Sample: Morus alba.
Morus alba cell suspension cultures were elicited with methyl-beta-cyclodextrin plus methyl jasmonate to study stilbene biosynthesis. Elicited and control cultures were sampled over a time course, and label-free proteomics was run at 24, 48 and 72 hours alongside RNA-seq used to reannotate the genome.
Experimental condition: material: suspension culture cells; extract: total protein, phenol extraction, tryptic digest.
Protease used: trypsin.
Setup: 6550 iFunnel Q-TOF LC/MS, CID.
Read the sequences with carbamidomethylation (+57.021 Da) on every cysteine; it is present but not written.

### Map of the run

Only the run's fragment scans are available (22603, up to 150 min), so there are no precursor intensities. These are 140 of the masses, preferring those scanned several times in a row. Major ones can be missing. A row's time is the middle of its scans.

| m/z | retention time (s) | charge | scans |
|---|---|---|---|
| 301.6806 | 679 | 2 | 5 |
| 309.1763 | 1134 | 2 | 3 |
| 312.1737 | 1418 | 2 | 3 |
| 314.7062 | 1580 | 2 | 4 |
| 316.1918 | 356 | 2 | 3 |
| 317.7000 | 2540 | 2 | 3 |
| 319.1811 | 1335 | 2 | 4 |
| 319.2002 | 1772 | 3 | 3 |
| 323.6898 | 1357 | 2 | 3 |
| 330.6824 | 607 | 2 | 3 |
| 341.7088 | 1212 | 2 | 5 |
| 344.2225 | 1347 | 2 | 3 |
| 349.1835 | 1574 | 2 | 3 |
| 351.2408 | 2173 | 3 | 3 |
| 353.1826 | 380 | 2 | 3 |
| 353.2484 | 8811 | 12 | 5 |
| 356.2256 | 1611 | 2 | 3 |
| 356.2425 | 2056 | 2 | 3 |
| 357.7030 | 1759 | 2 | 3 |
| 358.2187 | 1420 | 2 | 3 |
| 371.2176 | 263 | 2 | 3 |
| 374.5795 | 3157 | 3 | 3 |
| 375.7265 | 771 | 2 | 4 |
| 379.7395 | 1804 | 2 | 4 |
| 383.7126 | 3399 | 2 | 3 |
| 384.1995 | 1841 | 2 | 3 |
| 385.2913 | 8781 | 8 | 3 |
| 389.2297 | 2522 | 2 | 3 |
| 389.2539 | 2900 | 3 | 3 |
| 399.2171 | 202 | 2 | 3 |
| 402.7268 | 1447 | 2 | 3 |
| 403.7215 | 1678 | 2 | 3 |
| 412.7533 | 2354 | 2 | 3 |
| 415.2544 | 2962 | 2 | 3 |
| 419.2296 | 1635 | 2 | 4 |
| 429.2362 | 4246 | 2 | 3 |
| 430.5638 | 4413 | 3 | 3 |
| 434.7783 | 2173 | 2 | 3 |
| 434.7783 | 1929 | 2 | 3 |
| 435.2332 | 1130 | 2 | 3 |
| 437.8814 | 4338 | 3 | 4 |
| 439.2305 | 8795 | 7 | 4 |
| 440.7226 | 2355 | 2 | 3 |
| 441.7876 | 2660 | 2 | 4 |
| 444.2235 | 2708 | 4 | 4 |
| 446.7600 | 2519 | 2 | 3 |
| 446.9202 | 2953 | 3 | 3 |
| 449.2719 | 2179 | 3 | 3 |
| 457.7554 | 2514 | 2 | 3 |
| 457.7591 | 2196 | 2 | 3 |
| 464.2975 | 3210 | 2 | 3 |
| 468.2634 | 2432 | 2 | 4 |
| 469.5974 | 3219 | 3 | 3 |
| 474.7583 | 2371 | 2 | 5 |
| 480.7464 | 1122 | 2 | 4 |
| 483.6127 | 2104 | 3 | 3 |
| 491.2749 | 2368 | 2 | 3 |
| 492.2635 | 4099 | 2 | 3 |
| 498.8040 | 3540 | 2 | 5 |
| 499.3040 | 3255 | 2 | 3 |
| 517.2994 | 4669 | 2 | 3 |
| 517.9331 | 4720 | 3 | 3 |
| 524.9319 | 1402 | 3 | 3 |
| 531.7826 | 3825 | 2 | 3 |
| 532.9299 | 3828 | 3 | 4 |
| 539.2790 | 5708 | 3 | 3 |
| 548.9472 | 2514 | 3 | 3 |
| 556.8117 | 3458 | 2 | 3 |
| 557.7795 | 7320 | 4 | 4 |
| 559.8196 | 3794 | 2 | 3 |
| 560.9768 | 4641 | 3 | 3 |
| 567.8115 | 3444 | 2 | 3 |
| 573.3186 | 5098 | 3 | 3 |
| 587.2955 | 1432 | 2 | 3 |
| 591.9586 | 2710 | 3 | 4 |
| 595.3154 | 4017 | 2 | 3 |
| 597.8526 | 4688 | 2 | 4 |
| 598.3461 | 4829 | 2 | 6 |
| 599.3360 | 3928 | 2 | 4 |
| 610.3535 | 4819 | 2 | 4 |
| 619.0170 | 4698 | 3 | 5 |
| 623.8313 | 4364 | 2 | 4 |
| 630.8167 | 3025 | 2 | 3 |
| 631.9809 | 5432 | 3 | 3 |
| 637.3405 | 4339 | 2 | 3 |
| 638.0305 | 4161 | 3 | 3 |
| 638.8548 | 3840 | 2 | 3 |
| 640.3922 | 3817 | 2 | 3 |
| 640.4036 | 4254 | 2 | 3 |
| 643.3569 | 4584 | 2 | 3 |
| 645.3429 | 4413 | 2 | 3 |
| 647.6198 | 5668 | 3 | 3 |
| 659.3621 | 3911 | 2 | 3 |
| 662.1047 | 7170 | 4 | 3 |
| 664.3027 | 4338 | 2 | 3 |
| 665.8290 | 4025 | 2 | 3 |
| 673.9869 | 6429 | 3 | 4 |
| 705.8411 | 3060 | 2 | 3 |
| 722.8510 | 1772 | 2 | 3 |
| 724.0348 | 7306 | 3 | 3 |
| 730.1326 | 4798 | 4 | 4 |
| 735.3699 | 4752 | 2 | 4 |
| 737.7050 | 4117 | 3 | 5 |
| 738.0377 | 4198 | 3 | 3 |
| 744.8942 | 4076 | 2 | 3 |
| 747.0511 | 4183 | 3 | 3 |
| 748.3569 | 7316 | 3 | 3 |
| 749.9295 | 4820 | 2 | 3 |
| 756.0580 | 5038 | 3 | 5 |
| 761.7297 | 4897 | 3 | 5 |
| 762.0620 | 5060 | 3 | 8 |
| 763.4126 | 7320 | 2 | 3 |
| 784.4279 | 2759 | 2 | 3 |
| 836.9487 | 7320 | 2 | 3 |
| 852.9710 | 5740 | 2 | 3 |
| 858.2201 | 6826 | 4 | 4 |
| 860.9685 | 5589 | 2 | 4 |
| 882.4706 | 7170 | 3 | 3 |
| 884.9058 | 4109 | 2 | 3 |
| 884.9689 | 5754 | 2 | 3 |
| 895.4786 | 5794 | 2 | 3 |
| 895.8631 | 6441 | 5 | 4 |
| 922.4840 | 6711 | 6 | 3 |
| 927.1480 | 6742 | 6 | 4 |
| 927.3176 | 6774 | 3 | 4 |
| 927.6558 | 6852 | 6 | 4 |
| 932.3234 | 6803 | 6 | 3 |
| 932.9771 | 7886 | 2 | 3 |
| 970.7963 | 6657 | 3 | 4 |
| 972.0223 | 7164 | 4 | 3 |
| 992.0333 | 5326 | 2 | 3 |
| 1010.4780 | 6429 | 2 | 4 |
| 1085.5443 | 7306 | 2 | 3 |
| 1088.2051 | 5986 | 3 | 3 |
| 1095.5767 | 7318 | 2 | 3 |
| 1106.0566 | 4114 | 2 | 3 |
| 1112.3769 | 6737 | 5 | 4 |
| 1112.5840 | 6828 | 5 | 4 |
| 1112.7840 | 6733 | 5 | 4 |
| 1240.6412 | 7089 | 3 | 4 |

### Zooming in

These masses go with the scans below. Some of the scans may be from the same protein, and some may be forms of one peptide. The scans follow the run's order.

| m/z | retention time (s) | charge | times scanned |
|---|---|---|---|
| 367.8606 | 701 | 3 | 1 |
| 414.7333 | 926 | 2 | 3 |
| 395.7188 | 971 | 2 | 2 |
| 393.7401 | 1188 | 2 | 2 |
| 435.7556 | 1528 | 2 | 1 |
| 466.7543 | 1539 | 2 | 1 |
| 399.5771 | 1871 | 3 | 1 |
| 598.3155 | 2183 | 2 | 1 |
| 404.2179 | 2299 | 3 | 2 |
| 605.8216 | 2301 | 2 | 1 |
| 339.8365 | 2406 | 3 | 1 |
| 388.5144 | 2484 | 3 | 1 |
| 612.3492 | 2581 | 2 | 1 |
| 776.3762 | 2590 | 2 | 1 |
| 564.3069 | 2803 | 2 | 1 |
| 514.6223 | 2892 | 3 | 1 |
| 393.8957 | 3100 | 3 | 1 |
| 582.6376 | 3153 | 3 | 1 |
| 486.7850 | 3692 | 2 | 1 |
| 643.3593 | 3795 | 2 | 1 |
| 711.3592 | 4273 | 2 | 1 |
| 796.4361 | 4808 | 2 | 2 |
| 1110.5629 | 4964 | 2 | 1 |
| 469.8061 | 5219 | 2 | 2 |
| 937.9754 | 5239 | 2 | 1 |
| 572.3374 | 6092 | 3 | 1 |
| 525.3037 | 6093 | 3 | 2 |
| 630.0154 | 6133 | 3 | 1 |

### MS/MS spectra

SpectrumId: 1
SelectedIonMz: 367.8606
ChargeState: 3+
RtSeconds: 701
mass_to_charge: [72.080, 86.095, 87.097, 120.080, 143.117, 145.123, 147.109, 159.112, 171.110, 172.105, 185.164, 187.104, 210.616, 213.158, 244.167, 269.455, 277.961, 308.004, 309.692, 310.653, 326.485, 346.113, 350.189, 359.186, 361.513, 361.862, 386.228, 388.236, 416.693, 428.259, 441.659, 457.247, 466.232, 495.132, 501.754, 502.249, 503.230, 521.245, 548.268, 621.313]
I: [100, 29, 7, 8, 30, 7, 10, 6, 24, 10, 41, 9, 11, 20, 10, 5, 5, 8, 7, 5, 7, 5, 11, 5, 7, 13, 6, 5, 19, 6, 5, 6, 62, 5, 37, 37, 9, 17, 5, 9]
Possible sequences:
1. VAVDAEEGRR - 0.99
Protein: Importin subunit alpha (L484_006217, W9R5N1, Morus notabilis)
Fragment assignments:
72.080: V immonium
143.117: a2
171.110: b2
359.186: y6²⁺
361.862: parent-H2O³⁺
388.236: y3
416.693: y7²⁺
466.232: y8²⁺
501.754: y9²⁺

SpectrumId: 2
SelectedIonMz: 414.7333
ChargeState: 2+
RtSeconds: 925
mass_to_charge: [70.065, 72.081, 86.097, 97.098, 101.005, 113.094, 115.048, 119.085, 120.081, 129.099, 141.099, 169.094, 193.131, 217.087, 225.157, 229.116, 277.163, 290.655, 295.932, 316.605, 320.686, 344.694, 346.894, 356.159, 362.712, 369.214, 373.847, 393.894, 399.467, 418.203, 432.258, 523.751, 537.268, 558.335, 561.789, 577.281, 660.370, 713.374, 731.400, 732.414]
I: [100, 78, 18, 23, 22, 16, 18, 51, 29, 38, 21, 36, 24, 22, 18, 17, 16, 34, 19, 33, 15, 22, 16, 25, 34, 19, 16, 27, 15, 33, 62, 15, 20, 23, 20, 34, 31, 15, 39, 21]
Possible sequences:
1. PAEVGVTR - 0.40
Protein: Mitochondrial pyruvate carrier (L484_012453, W9R8X9, Morus notabilis), if the peptide is right
Fragment assignments:
70.065: P immonium
72.081: V immonium
169.094: b2
432.258: y4
660.370: y6
731.400: y7

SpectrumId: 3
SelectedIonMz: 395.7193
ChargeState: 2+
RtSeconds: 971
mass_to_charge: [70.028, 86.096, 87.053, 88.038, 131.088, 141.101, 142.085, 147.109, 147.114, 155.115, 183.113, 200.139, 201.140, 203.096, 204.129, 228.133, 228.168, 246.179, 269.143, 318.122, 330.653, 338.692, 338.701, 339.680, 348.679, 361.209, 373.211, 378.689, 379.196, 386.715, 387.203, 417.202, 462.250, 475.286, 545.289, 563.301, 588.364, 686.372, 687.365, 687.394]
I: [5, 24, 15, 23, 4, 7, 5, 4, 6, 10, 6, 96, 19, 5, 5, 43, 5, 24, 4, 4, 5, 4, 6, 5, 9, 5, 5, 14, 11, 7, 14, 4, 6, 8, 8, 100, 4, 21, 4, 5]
Possible sequences:
1. NITTDVK - 0.99
Protein: Mitochondrial outer membrane protein porin of 36 kDa (L484_021090, W9R9M3, Morus notabilis)
Fragment assignments:
86.096: L/I immonium
88.038: D immonium
147.114: y1
200.139: a2
228.133: b2
228.168: y2-H2O
246.179: y2
338.701: y6²⁺
361.209: y3
386.715: parent-H2O²⁺
387.203: parent-NH3²⁺
462.250: y4
545.289: y5-H2O
563.301: y5

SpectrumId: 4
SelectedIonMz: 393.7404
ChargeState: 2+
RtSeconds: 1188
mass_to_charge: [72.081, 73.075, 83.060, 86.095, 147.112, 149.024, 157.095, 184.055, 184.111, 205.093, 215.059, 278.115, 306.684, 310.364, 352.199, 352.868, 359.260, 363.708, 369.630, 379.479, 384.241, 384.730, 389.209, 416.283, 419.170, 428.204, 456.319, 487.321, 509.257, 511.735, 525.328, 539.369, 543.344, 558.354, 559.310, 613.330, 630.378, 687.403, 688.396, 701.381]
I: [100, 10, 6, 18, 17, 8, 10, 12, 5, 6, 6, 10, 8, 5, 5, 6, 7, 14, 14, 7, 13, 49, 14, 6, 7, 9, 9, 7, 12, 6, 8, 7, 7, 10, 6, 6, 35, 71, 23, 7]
Possible sequences:
1. VGSSPVIK - 0.99
Protein: WD-40 repeat-containing protein MSI4 (L484_027277, W9QS57, Morus notabilis)
Fragment assignments:
72.081: V immonium
86.095: L/I immonium
147.112: y1
157.095: b2
306.684: y6-H2O²⁺
359.260: y3
384.730: parent-H2O²⁺
428.204: b5
456.319: y4
525.328: y5-H2O
543.344: y5
630.378: y6
687.403: y7

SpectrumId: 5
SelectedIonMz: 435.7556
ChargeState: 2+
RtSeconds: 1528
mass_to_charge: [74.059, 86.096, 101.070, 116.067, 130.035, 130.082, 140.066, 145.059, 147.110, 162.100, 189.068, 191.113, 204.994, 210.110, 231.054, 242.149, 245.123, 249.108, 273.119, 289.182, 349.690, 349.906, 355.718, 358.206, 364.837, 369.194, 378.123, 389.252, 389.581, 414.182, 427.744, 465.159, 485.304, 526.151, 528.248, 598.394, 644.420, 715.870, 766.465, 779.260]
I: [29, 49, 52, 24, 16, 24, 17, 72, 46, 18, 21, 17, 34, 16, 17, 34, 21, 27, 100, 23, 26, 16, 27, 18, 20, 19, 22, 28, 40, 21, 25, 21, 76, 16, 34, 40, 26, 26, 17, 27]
Possible sequences:
1. SGQLPIQK - 0.95
Protein: 4-hydroxy-3-methylbut-2-en-1-yl diphosphate synthase (ferredoxin), chloroplastic (HDS, A0A1D8KVW1, Morus alba)
Fragment assignments:
86.096: L/I immonium
101.070: Q immonium
145.059: b2
147.110: y1
245.123: a3
273.119: b3
485.304: y4
598.394: y5

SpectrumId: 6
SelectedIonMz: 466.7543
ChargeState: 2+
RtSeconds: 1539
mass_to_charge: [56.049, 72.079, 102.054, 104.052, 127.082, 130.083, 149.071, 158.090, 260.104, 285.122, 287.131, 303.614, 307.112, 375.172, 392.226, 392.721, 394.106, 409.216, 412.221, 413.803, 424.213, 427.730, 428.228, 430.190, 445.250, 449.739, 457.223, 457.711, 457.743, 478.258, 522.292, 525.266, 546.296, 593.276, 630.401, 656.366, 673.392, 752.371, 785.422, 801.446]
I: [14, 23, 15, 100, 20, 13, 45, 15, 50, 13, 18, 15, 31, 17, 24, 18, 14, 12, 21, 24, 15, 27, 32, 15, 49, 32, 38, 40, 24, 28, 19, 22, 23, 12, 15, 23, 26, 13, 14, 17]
Possible sequences: unidentified

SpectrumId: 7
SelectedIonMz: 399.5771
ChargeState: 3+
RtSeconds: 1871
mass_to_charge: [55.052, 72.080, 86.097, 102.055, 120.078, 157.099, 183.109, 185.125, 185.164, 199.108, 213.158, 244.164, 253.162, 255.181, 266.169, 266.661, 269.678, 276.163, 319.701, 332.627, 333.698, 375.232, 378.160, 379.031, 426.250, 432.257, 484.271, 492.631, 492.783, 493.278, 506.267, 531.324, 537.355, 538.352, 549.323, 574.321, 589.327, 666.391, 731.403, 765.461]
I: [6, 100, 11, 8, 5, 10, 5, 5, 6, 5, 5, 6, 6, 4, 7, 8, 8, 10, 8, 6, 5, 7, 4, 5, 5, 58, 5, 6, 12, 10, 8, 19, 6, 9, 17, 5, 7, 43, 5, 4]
Possible sequences:
1. VIRPAEVGVTR - 0.99
Protein: Mitochondrial pyruvate carrier (L484_012453, W9R8X9, Morus notabilis)
Fragment assignments:
72.080: V immonium
86.097: L/I immonium
102.055: E immonium
185.164: a2
213.158: b2
266.169: y5²⁺
276.163: y2
333.698: b6²⁺
375.232: y3
432.257: y4
484.271: y9-NH3²⁺
492.783: y9²⁺
531.324: y5
537.355: b5
549.323: y10²⁺
666.391: b6
731.403: y7
765.461: b7

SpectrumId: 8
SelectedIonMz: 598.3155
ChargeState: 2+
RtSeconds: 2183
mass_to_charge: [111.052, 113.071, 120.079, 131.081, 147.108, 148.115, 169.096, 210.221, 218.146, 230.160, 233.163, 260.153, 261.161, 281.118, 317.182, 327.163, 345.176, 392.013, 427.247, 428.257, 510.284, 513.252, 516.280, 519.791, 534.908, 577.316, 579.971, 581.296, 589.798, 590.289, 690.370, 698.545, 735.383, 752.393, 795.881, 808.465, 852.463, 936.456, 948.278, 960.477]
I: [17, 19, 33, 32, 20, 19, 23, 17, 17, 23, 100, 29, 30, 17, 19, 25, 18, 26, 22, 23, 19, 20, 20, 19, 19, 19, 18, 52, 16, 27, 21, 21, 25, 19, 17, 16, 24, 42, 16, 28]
Possible sequences:
1. ASSVVK[Carbamyl]ESFAK - 0.30
Protein: Mitochondrial pyruvate carrier (L484_012453, W9R8X9, Morus notabilis), if the peptide is right
Fragment assignments:
120.079: F immonium
131.081: a2
218.146: y2
317.182: a4
327.163: b4-H2O
345.176: b4
510.284: y9-H2O²⁺
581.296: y5
589.798: parent-NH3²⁺
752.393: y6
960.477: b9-H2O

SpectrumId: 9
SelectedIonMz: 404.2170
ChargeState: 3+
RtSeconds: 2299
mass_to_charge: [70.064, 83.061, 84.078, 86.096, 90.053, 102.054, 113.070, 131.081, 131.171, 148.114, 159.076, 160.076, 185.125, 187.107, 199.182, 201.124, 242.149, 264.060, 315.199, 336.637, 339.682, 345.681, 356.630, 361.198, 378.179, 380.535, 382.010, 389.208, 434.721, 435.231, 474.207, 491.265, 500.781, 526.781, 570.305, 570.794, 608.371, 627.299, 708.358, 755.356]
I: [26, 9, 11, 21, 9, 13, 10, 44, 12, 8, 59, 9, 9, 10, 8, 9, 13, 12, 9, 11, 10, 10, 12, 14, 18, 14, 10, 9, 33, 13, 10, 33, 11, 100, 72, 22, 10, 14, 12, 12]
Possible sequences:
1. ASALIQHEWR - 0.99
Protein: Mitochondrial outer membrane protein porin of 36 kDa (L484_021090, W9R9M3, Morus notabilis)
Fragment assignments:
86.096: L/I immonium
102.054: E immonium
131.081: a2
159.076: b2
242.149: internal IQ
361.198: y2
378.179: y5²⁺
380.535: y9³⁺
434.721: y6²⁺
491.265: y7²⁺
526.781: y8²⁺
570.305: y9²⁺
627.299: y4
755.356: y5

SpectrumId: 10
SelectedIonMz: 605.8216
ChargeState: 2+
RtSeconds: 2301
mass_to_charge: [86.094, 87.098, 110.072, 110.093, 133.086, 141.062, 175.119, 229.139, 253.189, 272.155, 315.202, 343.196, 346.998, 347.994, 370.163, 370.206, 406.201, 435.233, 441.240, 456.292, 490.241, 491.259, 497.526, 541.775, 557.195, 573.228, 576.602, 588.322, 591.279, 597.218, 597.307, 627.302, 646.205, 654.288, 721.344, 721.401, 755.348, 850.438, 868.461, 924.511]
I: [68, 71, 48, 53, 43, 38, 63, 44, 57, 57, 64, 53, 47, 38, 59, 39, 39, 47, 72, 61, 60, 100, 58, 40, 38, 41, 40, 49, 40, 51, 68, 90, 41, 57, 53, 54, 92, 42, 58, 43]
The same neutral mass as scan 9, at another charge and at about the same time. The peaks in common include scan 9's y4, y5 and y7²⁺.
Possible sequences:
1. ASALIQHEWR - 0.99
Protein: Mitochondrial outer membrane protein porin of 36 kDa (L484_021090, W9R9M3, Morus notabilis)
Fragment assignments:
86.094: L/I immonium
110.072: H immonium
175.119: y1
315.202: a4
343.196: b4
490.241: y3
491.259: y7²⁺
597.307: parent-NH3²⁺
627.302: y4
721.401: b7
755.348: y5
850.438: b8

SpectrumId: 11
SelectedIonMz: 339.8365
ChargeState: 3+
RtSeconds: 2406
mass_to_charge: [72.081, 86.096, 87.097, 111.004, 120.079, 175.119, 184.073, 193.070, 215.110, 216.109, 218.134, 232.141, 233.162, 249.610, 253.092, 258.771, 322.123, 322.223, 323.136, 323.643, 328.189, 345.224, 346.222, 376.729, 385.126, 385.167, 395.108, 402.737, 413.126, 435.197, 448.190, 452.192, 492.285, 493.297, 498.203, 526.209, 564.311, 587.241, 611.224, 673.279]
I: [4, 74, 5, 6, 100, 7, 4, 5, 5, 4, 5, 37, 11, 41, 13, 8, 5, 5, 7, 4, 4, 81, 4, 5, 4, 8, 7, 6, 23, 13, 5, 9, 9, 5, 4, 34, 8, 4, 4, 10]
Possible sequences:
1. DHCIFLGR - 0.99
Protein: Pyruvate dehydrogenase E1 component subunit alpha (L484_027852, W9RNK6, Morus notabilis)
Fragment assignments:
86.096: L/I immonium
120.079: F immonium
175.119: y1
215.110: y2-NH3
232.141: y2
253.092: b2
345.224: y3
385.126: a3
395.108: b3-H2O
413.126: b3
492.285: y4
526.209: b4
673.279: b5

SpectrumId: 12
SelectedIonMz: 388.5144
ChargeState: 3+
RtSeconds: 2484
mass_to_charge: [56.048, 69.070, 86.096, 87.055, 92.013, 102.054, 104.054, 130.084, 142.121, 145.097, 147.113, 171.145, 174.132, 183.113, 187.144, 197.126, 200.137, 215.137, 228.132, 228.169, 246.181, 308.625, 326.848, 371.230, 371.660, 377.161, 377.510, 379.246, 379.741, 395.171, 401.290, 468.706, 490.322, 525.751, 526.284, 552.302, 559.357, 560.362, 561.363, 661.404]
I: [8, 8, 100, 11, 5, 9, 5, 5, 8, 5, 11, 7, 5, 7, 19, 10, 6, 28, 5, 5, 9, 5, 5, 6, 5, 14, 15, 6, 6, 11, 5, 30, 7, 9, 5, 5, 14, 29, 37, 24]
Possible sequences:
1. NLFHDCMVK - 0.95
Protein: Peroxidase (L484_024421, W9SLL6, Morus notabilis)
Fragment assignments:
86.096: L/I immonium
87.055: a1
104.054: M immonium
130.084: y1-NH3
147.113: y1
200.137: a2
228.132: b2
228.169: y2-H2O
246.181: y2
395.171: y6²⁺
468.706: y7²⁺

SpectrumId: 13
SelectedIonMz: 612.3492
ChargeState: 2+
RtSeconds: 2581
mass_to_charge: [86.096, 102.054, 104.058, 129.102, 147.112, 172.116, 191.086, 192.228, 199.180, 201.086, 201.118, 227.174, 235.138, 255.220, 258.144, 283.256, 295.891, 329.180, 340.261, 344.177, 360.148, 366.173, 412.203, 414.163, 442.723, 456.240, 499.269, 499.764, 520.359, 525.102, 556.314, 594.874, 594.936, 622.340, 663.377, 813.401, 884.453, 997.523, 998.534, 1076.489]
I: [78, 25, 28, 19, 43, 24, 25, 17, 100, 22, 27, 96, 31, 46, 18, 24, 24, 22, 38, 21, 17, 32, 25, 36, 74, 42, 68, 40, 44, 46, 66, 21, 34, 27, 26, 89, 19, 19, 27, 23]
Possible sequences:
1. LILAHDIATEK - 0.90
Protein: Pyruvate dehydrogenase E1 component subunit alpha (L484_027852, W9RNK6, Morus notabilis)
Fragment assignments:
86.096: L/I immonium
102.054: E immonium
129.102: y1-H2O
147.112: y1
199.180: a2
227.174: b2
258.144: y2-H2O
340.261: b3
366.173: internal HDI
442.723: y8²⁺
499.269: y9²⁺
663.377: b6
813.401: y7
884.453: y8
997.523: y9

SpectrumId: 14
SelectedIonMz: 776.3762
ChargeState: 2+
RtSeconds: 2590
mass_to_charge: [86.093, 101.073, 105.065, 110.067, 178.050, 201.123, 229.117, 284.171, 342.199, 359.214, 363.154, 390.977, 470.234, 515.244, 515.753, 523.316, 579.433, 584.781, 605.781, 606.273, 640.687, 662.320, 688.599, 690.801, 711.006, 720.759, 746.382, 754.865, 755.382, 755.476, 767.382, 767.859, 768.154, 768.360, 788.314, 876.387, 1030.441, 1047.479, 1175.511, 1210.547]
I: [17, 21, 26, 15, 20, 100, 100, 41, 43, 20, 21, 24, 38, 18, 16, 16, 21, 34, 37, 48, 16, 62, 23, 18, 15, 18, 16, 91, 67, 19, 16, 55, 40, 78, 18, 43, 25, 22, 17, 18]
Possible sequences:
1. DLLYK[Carbamyl]DYQADHK - 0.90
Protein: Mitochondrial outer membrane protein porin of 36 kDa (L484_021090, W9R9M3, Morus notabilis)
Fragment assignments:
201.123: a2
229.117: b2
284.171: y2
342.199: b3
470.234: y4
515.244: y8-H2O²⁺
605.781: y9²⁺
662.320: y10²⁺
767.382: parent-H2O²⁺
767.859: parent-NH3²⁺
768.360: parent-NH3²⁺ isotope
876.387: y7
1030.441: y8-NH3
1047.479: y8
1210.547: y9

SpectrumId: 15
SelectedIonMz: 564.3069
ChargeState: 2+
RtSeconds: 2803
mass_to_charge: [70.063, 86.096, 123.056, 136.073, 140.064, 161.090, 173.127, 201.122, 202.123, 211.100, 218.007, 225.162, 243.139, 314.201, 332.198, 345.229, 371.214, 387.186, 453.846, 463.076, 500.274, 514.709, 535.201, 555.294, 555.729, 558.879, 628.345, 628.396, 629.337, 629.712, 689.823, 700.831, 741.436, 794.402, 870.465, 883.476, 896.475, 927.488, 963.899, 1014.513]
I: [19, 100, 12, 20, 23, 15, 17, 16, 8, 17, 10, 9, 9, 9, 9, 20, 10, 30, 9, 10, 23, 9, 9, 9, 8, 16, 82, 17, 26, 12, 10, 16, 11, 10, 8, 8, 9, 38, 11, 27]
Possible sequences:
1. ISGELPADIGR - 0.99
Protein: DNA-damage-repair/toleration protein (L484_007962, W9R010, Morus notabilis)
Fragment assignments:
70.063: P immonium
86.096: L/I immonium
173.127: a2
201.122: b2
345.229: y3
371.214: y7²⁺
387.186: b4
500.274: b5
555.294: parent-H2O²⁺
628.345: y6
741.436: y7
870.465: y8
896.475: b9
927.488: y9
1014.513: y10

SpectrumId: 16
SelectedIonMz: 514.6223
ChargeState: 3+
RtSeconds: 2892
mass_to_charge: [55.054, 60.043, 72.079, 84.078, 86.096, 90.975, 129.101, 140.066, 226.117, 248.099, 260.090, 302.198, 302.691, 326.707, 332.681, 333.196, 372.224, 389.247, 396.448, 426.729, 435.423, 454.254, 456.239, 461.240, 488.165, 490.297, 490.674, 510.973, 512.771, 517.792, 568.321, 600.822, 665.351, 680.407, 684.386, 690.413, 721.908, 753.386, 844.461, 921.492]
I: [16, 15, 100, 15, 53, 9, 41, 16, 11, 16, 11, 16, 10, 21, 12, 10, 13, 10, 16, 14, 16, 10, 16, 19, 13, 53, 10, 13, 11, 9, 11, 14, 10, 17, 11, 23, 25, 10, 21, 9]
Possible sequences:
1. VGGKPGALGDSITLTR - 0.90
Protein: a variant or close relative of Large ribosomal subunit protein eL22 (L484_000548, W9QTY3, Morus notabilis)
Fragment assignments:
60.043: S immonium
72.079: V immonium
86.096: L/I immonium
129.101: a2
226.117: internal PGA
302.198: y5²⁺
372.224: y3-NH3
389.247: y3
426.729: b10²⁺
461.240: b11-H2O²⁺
490.297: y4
517.792: b12-H2O²⁺
600.822: y12²⁺
680.407: b8
684.386: b15²⁺
690.413: y6
721.908: y15²⁺
844.461: y8-H2O
921.492: b11-H2O

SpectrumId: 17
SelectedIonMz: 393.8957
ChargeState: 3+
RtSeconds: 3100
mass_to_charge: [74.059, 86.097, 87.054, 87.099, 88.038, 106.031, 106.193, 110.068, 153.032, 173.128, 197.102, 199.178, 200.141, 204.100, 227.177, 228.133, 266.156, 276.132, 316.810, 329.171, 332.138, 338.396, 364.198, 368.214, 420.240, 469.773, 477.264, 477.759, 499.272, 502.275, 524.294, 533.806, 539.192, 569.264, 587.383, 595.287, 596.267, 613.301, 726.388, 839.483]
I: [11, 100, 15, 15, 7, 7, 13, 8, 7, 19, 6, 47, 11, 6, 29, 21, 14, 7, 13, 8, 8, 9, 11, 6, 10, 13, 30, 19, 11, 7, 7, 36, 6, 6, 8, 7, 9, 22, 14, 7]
Possible sequences:
1. LLNLLNTNHK - 0.90
Protein: Importin subunit alpha (L484_006217, W9R5N1, Morus notabilis)
Fragment assignments:
74.059: y1²⁺
86.097: L/I immonium
87.099: L/I immonium isotope
199.178: a2
200.141: internal LN-CO
227.177: b2
228.133: internal LN
420.240: y7²⁺
477.264: y8²⁺
499.272: y4
533.806: y9²⁺
595.287: y5-H2O
596.267: y5-NH3
613.301: y5
726.388: y6
839.483: y7

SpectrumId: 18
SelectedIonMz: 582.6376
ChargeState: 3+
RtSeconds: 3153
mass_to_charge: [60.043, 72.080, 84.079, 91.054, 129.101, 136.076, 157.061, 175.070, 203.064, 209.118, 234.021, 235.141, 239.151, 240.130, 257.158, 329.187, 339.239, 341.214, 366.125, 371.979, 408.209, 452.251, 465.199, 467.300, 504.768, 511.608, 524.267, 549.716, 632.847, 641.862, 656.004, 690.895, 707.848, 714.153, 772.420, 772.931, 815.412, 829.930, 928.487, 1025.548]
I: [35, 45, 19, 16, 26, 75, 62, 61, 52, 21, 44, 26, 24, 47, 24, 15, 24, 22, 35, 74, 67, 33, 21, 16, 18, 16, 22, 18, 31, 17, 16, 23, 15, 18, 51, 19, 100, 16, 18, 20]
Possible sequences:
1. SDYVQKPIPDDVLEK - 0.99
Protein: DA protein (A0A6C0TJ96, Morus alba)
Fragment assignments:
60.043: S immonium
72.080: V immonium
84.079: K-NH3 immonium
129.101: y1-H2O
136.076: Y immonium
175.070: a2
203.064: b2
257.158: internal QK
339.239: internal KPI
366.125: b3
408.209: y7²⁺
465.199: b4
504.768: y9-NH3²⁺
632.847: y11-NH3²⁺
690.895: y12²⁺
772.420: y13²⁺
815.412: y7
829.930: y14²⁺
928.487: y8
1025.548: y9

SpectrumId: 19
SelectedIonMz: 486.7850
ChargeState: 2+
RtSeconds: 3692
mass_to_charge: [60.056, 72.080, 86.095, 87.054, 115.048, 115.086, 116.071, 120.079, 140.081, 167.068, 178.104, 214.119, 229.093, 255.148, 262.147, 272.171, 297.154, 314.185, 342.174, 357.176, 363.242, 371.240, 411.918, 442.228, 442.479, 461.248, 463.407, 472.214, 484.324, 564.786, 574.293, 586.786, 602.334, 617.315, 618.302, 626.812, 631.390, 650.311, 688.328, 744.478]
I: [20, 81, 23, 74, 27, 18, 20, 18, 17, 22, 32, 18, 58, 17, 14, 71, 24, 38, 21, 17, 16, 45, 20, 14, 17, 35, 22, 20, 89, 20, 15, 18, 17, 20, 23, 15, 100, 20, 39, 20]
Possible sequences:
1. GGNLFIVPR - 0.99
Protein: 11S seed storage protein (L484_010853, W9SME0, Morus notabilis)
Fragment assignments:
72.080: V immonium
86.095: L/I immonium
87.054: a2
115.048: b2
120.079: F immonium
229.093: b3
255.148: y2-NH3
272.171: y2
342.174: b4
371.240: y3
472.214: b5-NH3
484.324: y4
602.334: b6
631.390: y5
744.478: y6

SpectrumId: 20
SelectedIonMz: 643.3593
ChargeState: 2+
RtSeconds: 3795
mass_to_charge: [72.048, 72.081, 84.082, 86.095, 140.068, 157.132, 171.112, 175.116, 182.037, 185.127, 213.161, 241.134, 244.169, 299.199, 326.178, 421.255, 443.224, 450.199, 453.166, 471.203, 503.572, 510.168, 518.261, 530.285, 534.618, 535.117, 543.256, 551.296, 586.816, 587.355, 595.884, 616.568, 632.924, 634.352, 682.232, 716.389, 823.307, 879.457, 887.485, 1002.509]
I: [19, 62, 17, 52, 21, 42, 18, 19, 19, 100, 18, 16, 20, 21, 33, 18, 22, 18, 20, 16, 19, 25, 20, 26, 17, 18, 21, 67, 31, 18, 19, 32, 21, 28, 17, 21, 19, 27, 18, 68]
Possible sequences:
1. IAVN[Deamidated]GLDLNTVR - 0.65
Protein: non-reducing end alpha-L-arabinofuranosidase (L484_027934, W9SI03, Morus notabilis), if the peptide is right
Fragment assignments:
72.081: V immonium
86.095: L/I immonium
157.132: a2
171.112: internal AV
175.116: y1
185.127: b2
551.296: y10²⁺
586.816: y11²⁺
634.352: parent-H2O²⁺
887.485: y8
1002.509: y9

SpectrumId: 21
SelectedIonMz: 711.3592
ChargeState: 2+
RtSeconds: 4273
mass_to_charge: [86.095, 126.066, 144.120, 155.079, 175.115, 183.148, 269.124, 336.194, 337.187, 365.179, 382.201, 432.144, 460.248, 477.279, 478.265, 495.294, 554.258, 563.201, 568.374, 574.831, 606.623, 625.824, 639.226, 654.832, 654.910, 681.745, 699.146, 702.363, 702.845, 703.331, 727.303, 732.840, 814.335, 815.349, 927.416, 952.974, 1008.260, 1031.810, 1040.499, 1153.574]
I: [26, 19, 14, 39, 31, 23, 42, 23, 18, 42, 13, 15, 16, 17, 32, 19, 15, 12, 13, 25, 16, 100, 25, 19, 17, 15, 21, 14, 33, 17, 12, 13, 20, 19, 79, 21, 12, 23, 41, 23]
Possible sequences:
1. NGPIILEMDTYR - 0.99
Protein: Pyruvate dehydrogenase E1 component subunit alpha (L484_027852, W9RNK6, Morus notabilis)
Fragment assignments:
86.095: L/I immonium
155.079: internal GP
175.115: y1
269.124: b3
365.179: b4-NH3
382.201: b4
477.279: b5-H2O
478.265: b5-NH3
495.294: b5
554.258: y4
625.824: y10²⁺
702.363: parent-H2O²⁺
702.845: parent-NH3²⁺
814.335: y6
927.416: y7
1040.499: y8
1153.574: y9

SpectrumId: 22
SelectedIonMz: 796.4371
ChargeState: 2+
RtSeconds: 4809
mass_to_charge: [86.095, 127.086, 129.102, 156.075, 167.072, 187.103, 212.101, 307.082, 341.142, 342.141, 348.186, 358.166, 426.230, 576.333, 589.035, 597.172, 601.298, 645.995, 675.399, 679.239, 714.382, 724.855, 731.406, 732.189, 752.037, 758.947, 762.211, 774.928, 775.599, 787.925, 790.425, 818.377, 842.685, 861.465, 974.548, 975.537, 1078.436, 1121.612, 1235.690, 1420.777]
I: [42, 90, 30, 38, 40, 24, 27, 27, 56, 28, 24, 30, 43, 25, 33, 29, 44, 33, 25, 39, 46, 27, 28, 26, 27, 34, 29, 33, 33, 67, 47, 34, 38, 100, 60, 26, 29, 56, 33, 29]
Possible sequences:
1. K[Carbamyl]GELFLADVSTQLK - 0.90
Protein: Mitochondrial outer membrane protein porin of 36 kDa (L484_021090, W9R9M3, Morus notabilis)
Fragment assignments:
86.095: L/I immonium
129.102: y1-H2O
212.101: b2-NH3
341.142: b3-NH3
358.166: b3
576.333: y5
601.298: b5-NH3
675.399: y6
714.382: b6-NH3
731.406: b6
787.925: parent-NH3²⁺
790.425: y7
861.465: y8
974.548: y9
1121.612: y10
1420.777: y13

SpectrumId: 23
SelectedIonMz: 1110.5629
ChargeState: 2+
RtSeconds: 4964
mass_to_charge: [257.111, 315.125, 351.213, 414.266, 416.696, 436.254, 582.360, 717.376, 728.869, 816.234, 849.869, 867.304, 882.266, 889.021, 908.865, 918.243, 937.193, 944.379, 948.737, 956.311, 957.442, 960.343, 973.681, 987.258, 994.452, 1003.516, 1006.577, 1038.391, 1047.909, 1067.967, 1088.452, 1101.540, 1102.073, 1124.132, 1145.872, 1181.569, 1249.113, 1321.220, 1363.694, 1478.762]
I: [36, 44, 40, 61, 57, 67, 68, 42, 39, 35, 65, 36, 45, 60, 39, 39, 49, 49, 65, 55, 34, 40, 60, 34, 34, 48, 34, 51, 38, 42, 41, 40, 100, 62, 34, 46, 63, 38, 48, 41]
Possible sequences:
1. VDTNSNLLTTITVDEPAPGLK with a sodium ion in place of a proton (+21.982 Da); the site is not settled - 0.40
Protein: Mitochondrial outer membrane protein porin of 36 kDa (L484_021090, W9R9M3, Morus notabilis), if the peptide is right
Fragment assignments:
414.266: y4
582.360: y6
1003.516: y19²⁺
1102.073: parent-NH3²⁺
1363.694: y13

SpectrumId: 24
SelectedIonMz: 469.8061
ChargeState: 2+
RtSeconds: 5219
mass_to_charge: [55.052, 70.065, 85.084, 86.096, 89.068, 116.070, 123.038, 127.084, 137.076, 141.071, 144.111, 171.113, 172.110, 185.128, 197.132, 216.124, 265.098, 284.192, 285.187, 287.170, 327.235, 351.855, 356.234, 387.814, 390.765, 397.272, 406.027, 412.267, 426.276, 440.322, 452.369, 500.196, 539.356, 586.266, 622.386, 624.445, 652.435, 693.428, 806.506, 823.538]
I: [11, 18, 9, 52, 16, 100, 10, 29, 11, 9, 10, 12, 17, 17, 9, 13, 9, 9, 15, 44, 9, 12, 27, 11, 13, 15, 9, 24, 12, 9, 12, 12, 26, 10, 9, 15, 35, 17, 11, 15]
Possible sequences:
1. IGLALALK[Carbamyl]P - 0.80
2. LGLALALK[Carbamyl]P - 0.10
Mass alone cannot separate the I and L versions.
Protein: Mitochondrial outer membrane protein porin of 36 kDa (L484_021090, W9R9M3, Morus notabilis)
Fragment assignments (top candidate):
70.065: P immonium
86.096: L/I immonium
116.070: y1
171.113: b2
185.128: internal LA
284.192: b3
287.170: y2
412.267: b8²⁺
539.356: b6
624.445: a7
652.435: b7
806.506: b8-NH3
823.538: b8

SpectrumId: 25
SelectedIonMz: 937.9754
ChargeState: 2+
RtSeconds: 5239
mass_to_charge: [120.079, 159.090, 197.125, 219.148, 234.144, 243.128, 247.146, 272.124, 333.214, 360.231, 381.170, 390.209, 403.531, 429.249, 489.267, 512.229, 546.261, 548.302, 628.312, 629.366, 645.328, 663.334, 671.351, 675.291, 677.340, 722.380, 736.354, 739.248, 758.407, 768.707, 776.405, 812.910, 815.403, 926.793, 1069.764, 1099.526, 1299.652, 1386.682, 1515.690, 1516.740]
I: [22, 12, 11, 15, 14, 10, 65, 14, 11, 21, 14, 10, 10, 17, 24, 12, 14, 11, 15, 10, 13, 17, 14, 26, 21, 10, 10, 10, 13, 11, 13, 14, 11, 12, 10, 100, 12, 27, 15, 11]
Possible sequences:
1. VFLESSLPVVEYYDSK - 0.99
Protein: UMP-CMP kinase (L484_023892, W9RFW9, Morus notabilis)
Fragment assignments:
120.079: F immonium
219.148: a2
234.144: y2
247.146: b2
360.231: b3
489.267: b4
512.229: y4
645.328: b6-H2O
663.334: b6
675.291: y5
758.407: b7-H2O
776.405: b7
1099.526: y9
1299.652: y11
1386.682: y12

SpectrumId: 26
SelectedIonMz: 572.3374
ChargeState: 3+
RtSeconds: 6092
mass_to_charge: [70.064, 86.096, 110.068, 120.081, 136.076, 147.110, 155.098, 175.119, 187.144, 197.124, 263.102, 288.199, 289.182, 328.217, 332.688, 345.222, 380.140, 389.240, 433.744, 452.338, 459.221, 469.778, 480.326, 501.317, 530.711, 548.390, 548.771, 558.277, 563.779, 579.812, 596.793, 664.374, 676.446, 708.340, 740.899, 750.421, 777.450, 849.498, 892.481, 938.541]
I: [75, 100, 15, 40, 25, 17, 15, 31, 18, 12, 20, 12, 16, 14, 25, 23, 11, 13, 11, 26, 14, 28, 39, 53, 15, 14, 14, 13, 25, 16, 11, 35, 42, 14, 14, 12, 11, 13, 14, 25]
Possible sequences:
1. RIPIPVFDLYGVGLR - 0.99
Protein: 5'-methylthioadenosine/S-adenosylhomocysteine nucleosidase 2 (L484_003229, W9R224, Morus notabilis)
Fragment assignments:
70.064: P immonium
86.096: L/I immonium
120.081: F immonium
136.076: Y immonium
175.119: y1
263.102: internal FD
288.199: y2
332.688: y6²⁺
345.222: y3
389.240: y7²⁺
459.221: internal PVFD
469.778: b8²⁺
480.326: b4
501.317: y5
664.374: y6
676.446: b6
777.450: y7
892.481: y8
938.541: b8

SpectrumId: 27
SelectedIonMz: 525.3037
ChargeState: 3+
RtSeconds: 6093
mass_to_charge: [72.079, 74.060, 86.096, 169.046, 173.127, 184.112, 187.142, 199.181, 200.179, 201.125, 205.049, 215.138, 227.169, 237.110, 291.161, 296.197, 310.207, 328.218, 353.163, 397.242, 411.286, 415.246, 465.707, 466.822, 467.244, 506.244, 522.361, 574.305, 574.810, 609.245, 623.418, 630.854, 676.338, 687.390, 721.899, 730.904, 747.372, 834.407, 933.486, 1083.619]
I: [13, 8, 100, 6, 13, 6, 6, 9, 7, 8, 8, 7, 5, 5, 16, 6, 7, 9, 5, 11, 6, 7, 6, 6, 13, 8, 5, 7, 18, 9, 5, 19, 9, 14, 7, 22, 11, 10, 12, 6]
Possible sequences:
1. ISILTIVSATFHGSK - 0.99
Protein: DA protein (A0A6C0TJ96, Morus alba)
Fragment assignments:
72.079: V immonium
74.060: y1²⁺
86.096: L/I immonium
173.127: a2
187.142: internal LT-CO
201.125: b2
215.138: internal LT
291.161: y3
296.197: b3-H2O
467.244: y9²⁺
574.305: y11²⁺
623.418: b6-H2O
630.854: y12²⁺
676.338: y6
687.390: y13²⁺
721.899: y14-H2O²⁺
730.904: y14²⁺
747.372: y7
834.407: y8
933.486: y9

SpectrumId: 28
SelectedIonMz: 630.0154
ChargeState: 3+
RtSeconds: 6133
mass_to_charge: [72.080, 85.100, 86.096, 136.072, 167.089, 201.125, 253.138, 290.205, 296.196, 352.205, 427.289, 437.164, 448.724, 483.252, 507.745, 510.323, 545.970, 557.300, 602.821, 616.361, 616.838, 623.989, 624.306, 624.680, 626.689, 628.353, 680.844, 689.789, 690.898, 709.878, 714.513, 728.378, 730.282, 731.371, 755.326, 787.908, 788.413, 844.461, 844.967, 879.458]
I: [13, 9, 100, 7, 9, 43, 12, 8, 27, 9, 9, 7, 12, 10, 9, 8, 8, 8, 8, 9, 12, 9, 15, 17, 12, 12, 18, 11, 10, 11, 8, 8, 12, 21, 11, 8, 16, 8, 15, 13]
Possible sequences: unidentified

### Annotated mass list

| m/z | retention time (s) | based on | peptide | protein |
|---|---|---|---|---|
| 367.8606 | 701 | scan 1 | VAVDAEEGRR | Importin subunit alpha (W9R5N1) |
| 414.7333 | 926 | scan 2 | PAEVGVTR (only a guess) | Mitochondrial pyruvate carrier (W9R8X9), if the peptide is right |
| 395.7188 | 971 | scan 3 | NITTDVK | Mitochondrial outer membrane protein porin of 36 kDa (W9R9M3) |
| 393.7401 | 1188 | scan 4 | VGSSPVIK | WD-40 repeat-containing protein MSI4 (W9QS57) |
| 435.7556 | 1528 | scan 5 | SGQLPIQK | HDS |
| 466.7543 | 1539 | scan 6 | no label | - |
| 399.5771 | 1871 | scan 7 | VIRPAEVGVTR | Mitochondrial pyruvate carrier (W9R8X9) |
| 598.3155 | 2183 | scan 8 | ASSVVK[Carbamyl]ESFAK (only a guess) | Mitochondrial pyruvate carrier (W9R8X9), if the peptide is right |
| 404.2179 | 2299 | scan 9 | ASALIQHEWR | Mitochondrial outer membrane protein porin of 36 kDa (W9R9M3) |
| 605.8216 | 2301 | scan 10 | ASALIQHEWR | Mitochondrial outer membrane protein porin of 36 kDa (W9R9M3) |
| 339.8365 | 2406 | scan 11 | DHCIFLGR | Pyruvate dehydrogenase E1 component subunit alpha (W9RNK6) |
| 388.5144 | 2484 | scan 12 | NLFHDCMVK | Peroxidase (W9SLL6) |
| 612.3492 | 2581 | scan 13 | LILAHDIATEK | Pyruvate dehydrogenase E1 component subunit alpha (W9RNK6) |
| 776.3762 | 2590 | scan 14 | DLLYK[Carbamyl]DYQADHK | Mitochondrial outer membrane protein porin of 36 kDa (W9R9M3) |
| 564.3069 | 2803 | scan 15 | ISGELPADIGR | DNA-damage-repair/toleration protein (W9R010) |
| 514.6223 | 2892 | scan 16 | VGGKPGALGDSITLTR | a variant or close relative of Large ribosomal subunit protein eL22 (W9QTY3) |
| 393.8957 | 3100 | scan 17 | LLNLLNTNHK | Importin subunit alpha (W9R5N1) |
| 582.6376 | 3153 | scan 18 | SDYVQKPIPDDVLEK | DA protein (A0A6C0TJ96) |
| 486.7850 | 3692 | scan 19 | GGNLFIVPR | 11S seed storage protein (W9SME0) |
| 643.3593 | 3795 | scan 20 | IAVN[Deamidated]GLDLNTVR (uncertain) | non-reducing end alpha-L-arabinofuranosidase (W9SI03), if the peptide is right |
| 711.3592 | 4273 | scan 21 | NGPIILEMDTYR | Pyruvate dehydrogenase E1 component subunit alpha (W9RNK6) |
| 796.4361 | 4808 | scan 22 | K[Carbamyl]GELFLADVSTQLK | Mitochondrial outer membrane protein porin of 36 kDa (W9R9M3) |
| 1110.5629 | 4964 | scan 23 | VDTNSNLLTTITVDEPAPGLK and a sodium ion in place of a proton (+21.982 Da), position not fixed by the fragments (only a guess) | Mitochondrial outer membrane protein porin of 36 kDa (W9R9M3), if the peptide is right |
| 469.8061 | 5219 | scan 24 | IGLALALK[Carbamyl]P (I or L uncertain) | Mitochondrial outer membrane protein porin of 36 kDa (W9R9M3) |
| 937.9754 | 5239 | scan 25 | VFLESSLPVVEYYDSK | UMP-CMP kinase (W9RFW9) |
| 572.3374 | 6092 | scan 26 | RIPIPVFDLYGVGLR | 5'-methylthioadenosine/S-adenosylhomocysteine nucleosidase 2 (W9R224) |
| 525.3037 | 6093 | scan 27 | ISILTIVSATFHGSK | DA protein (A0A6C0TJ96) |
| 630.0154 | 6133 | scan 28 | no label | - |

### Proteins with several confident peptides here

- Scans 1 and 17: 2 peptides of Importin subunit alpha (L484_006217, W9R5N1, Morus notabilis). These scans cover residues 18-27 and 331-340 of its 530 residues.
- Scans 3, 9, 10, 14, 22 and 24: 5 peptides of Mitochondrial outer membrane protein porin of 36 kDa (L484_021090, W9R9M3, Morus notabilis). These scans cover residues 17-28, 48-61, 64-70, 237-246 and 268-276 of its 276 residues. Scan 23 may belong here too.
- Scans 11, 13 and 21: 3 peptides of Pyruvate dehydrogenase E1 component subunit alpha (L484_027852, W9RNK6, Morus notabilis). These scans cover residues 53-60, 211-222 and 257-267 of its 324 residues.
- Scans 18 and 27: 2 peptides of DA protein (A0A6C0TJ96, Morus alba). These scans cover residues 309-323 and 384-398 of its 550 residues.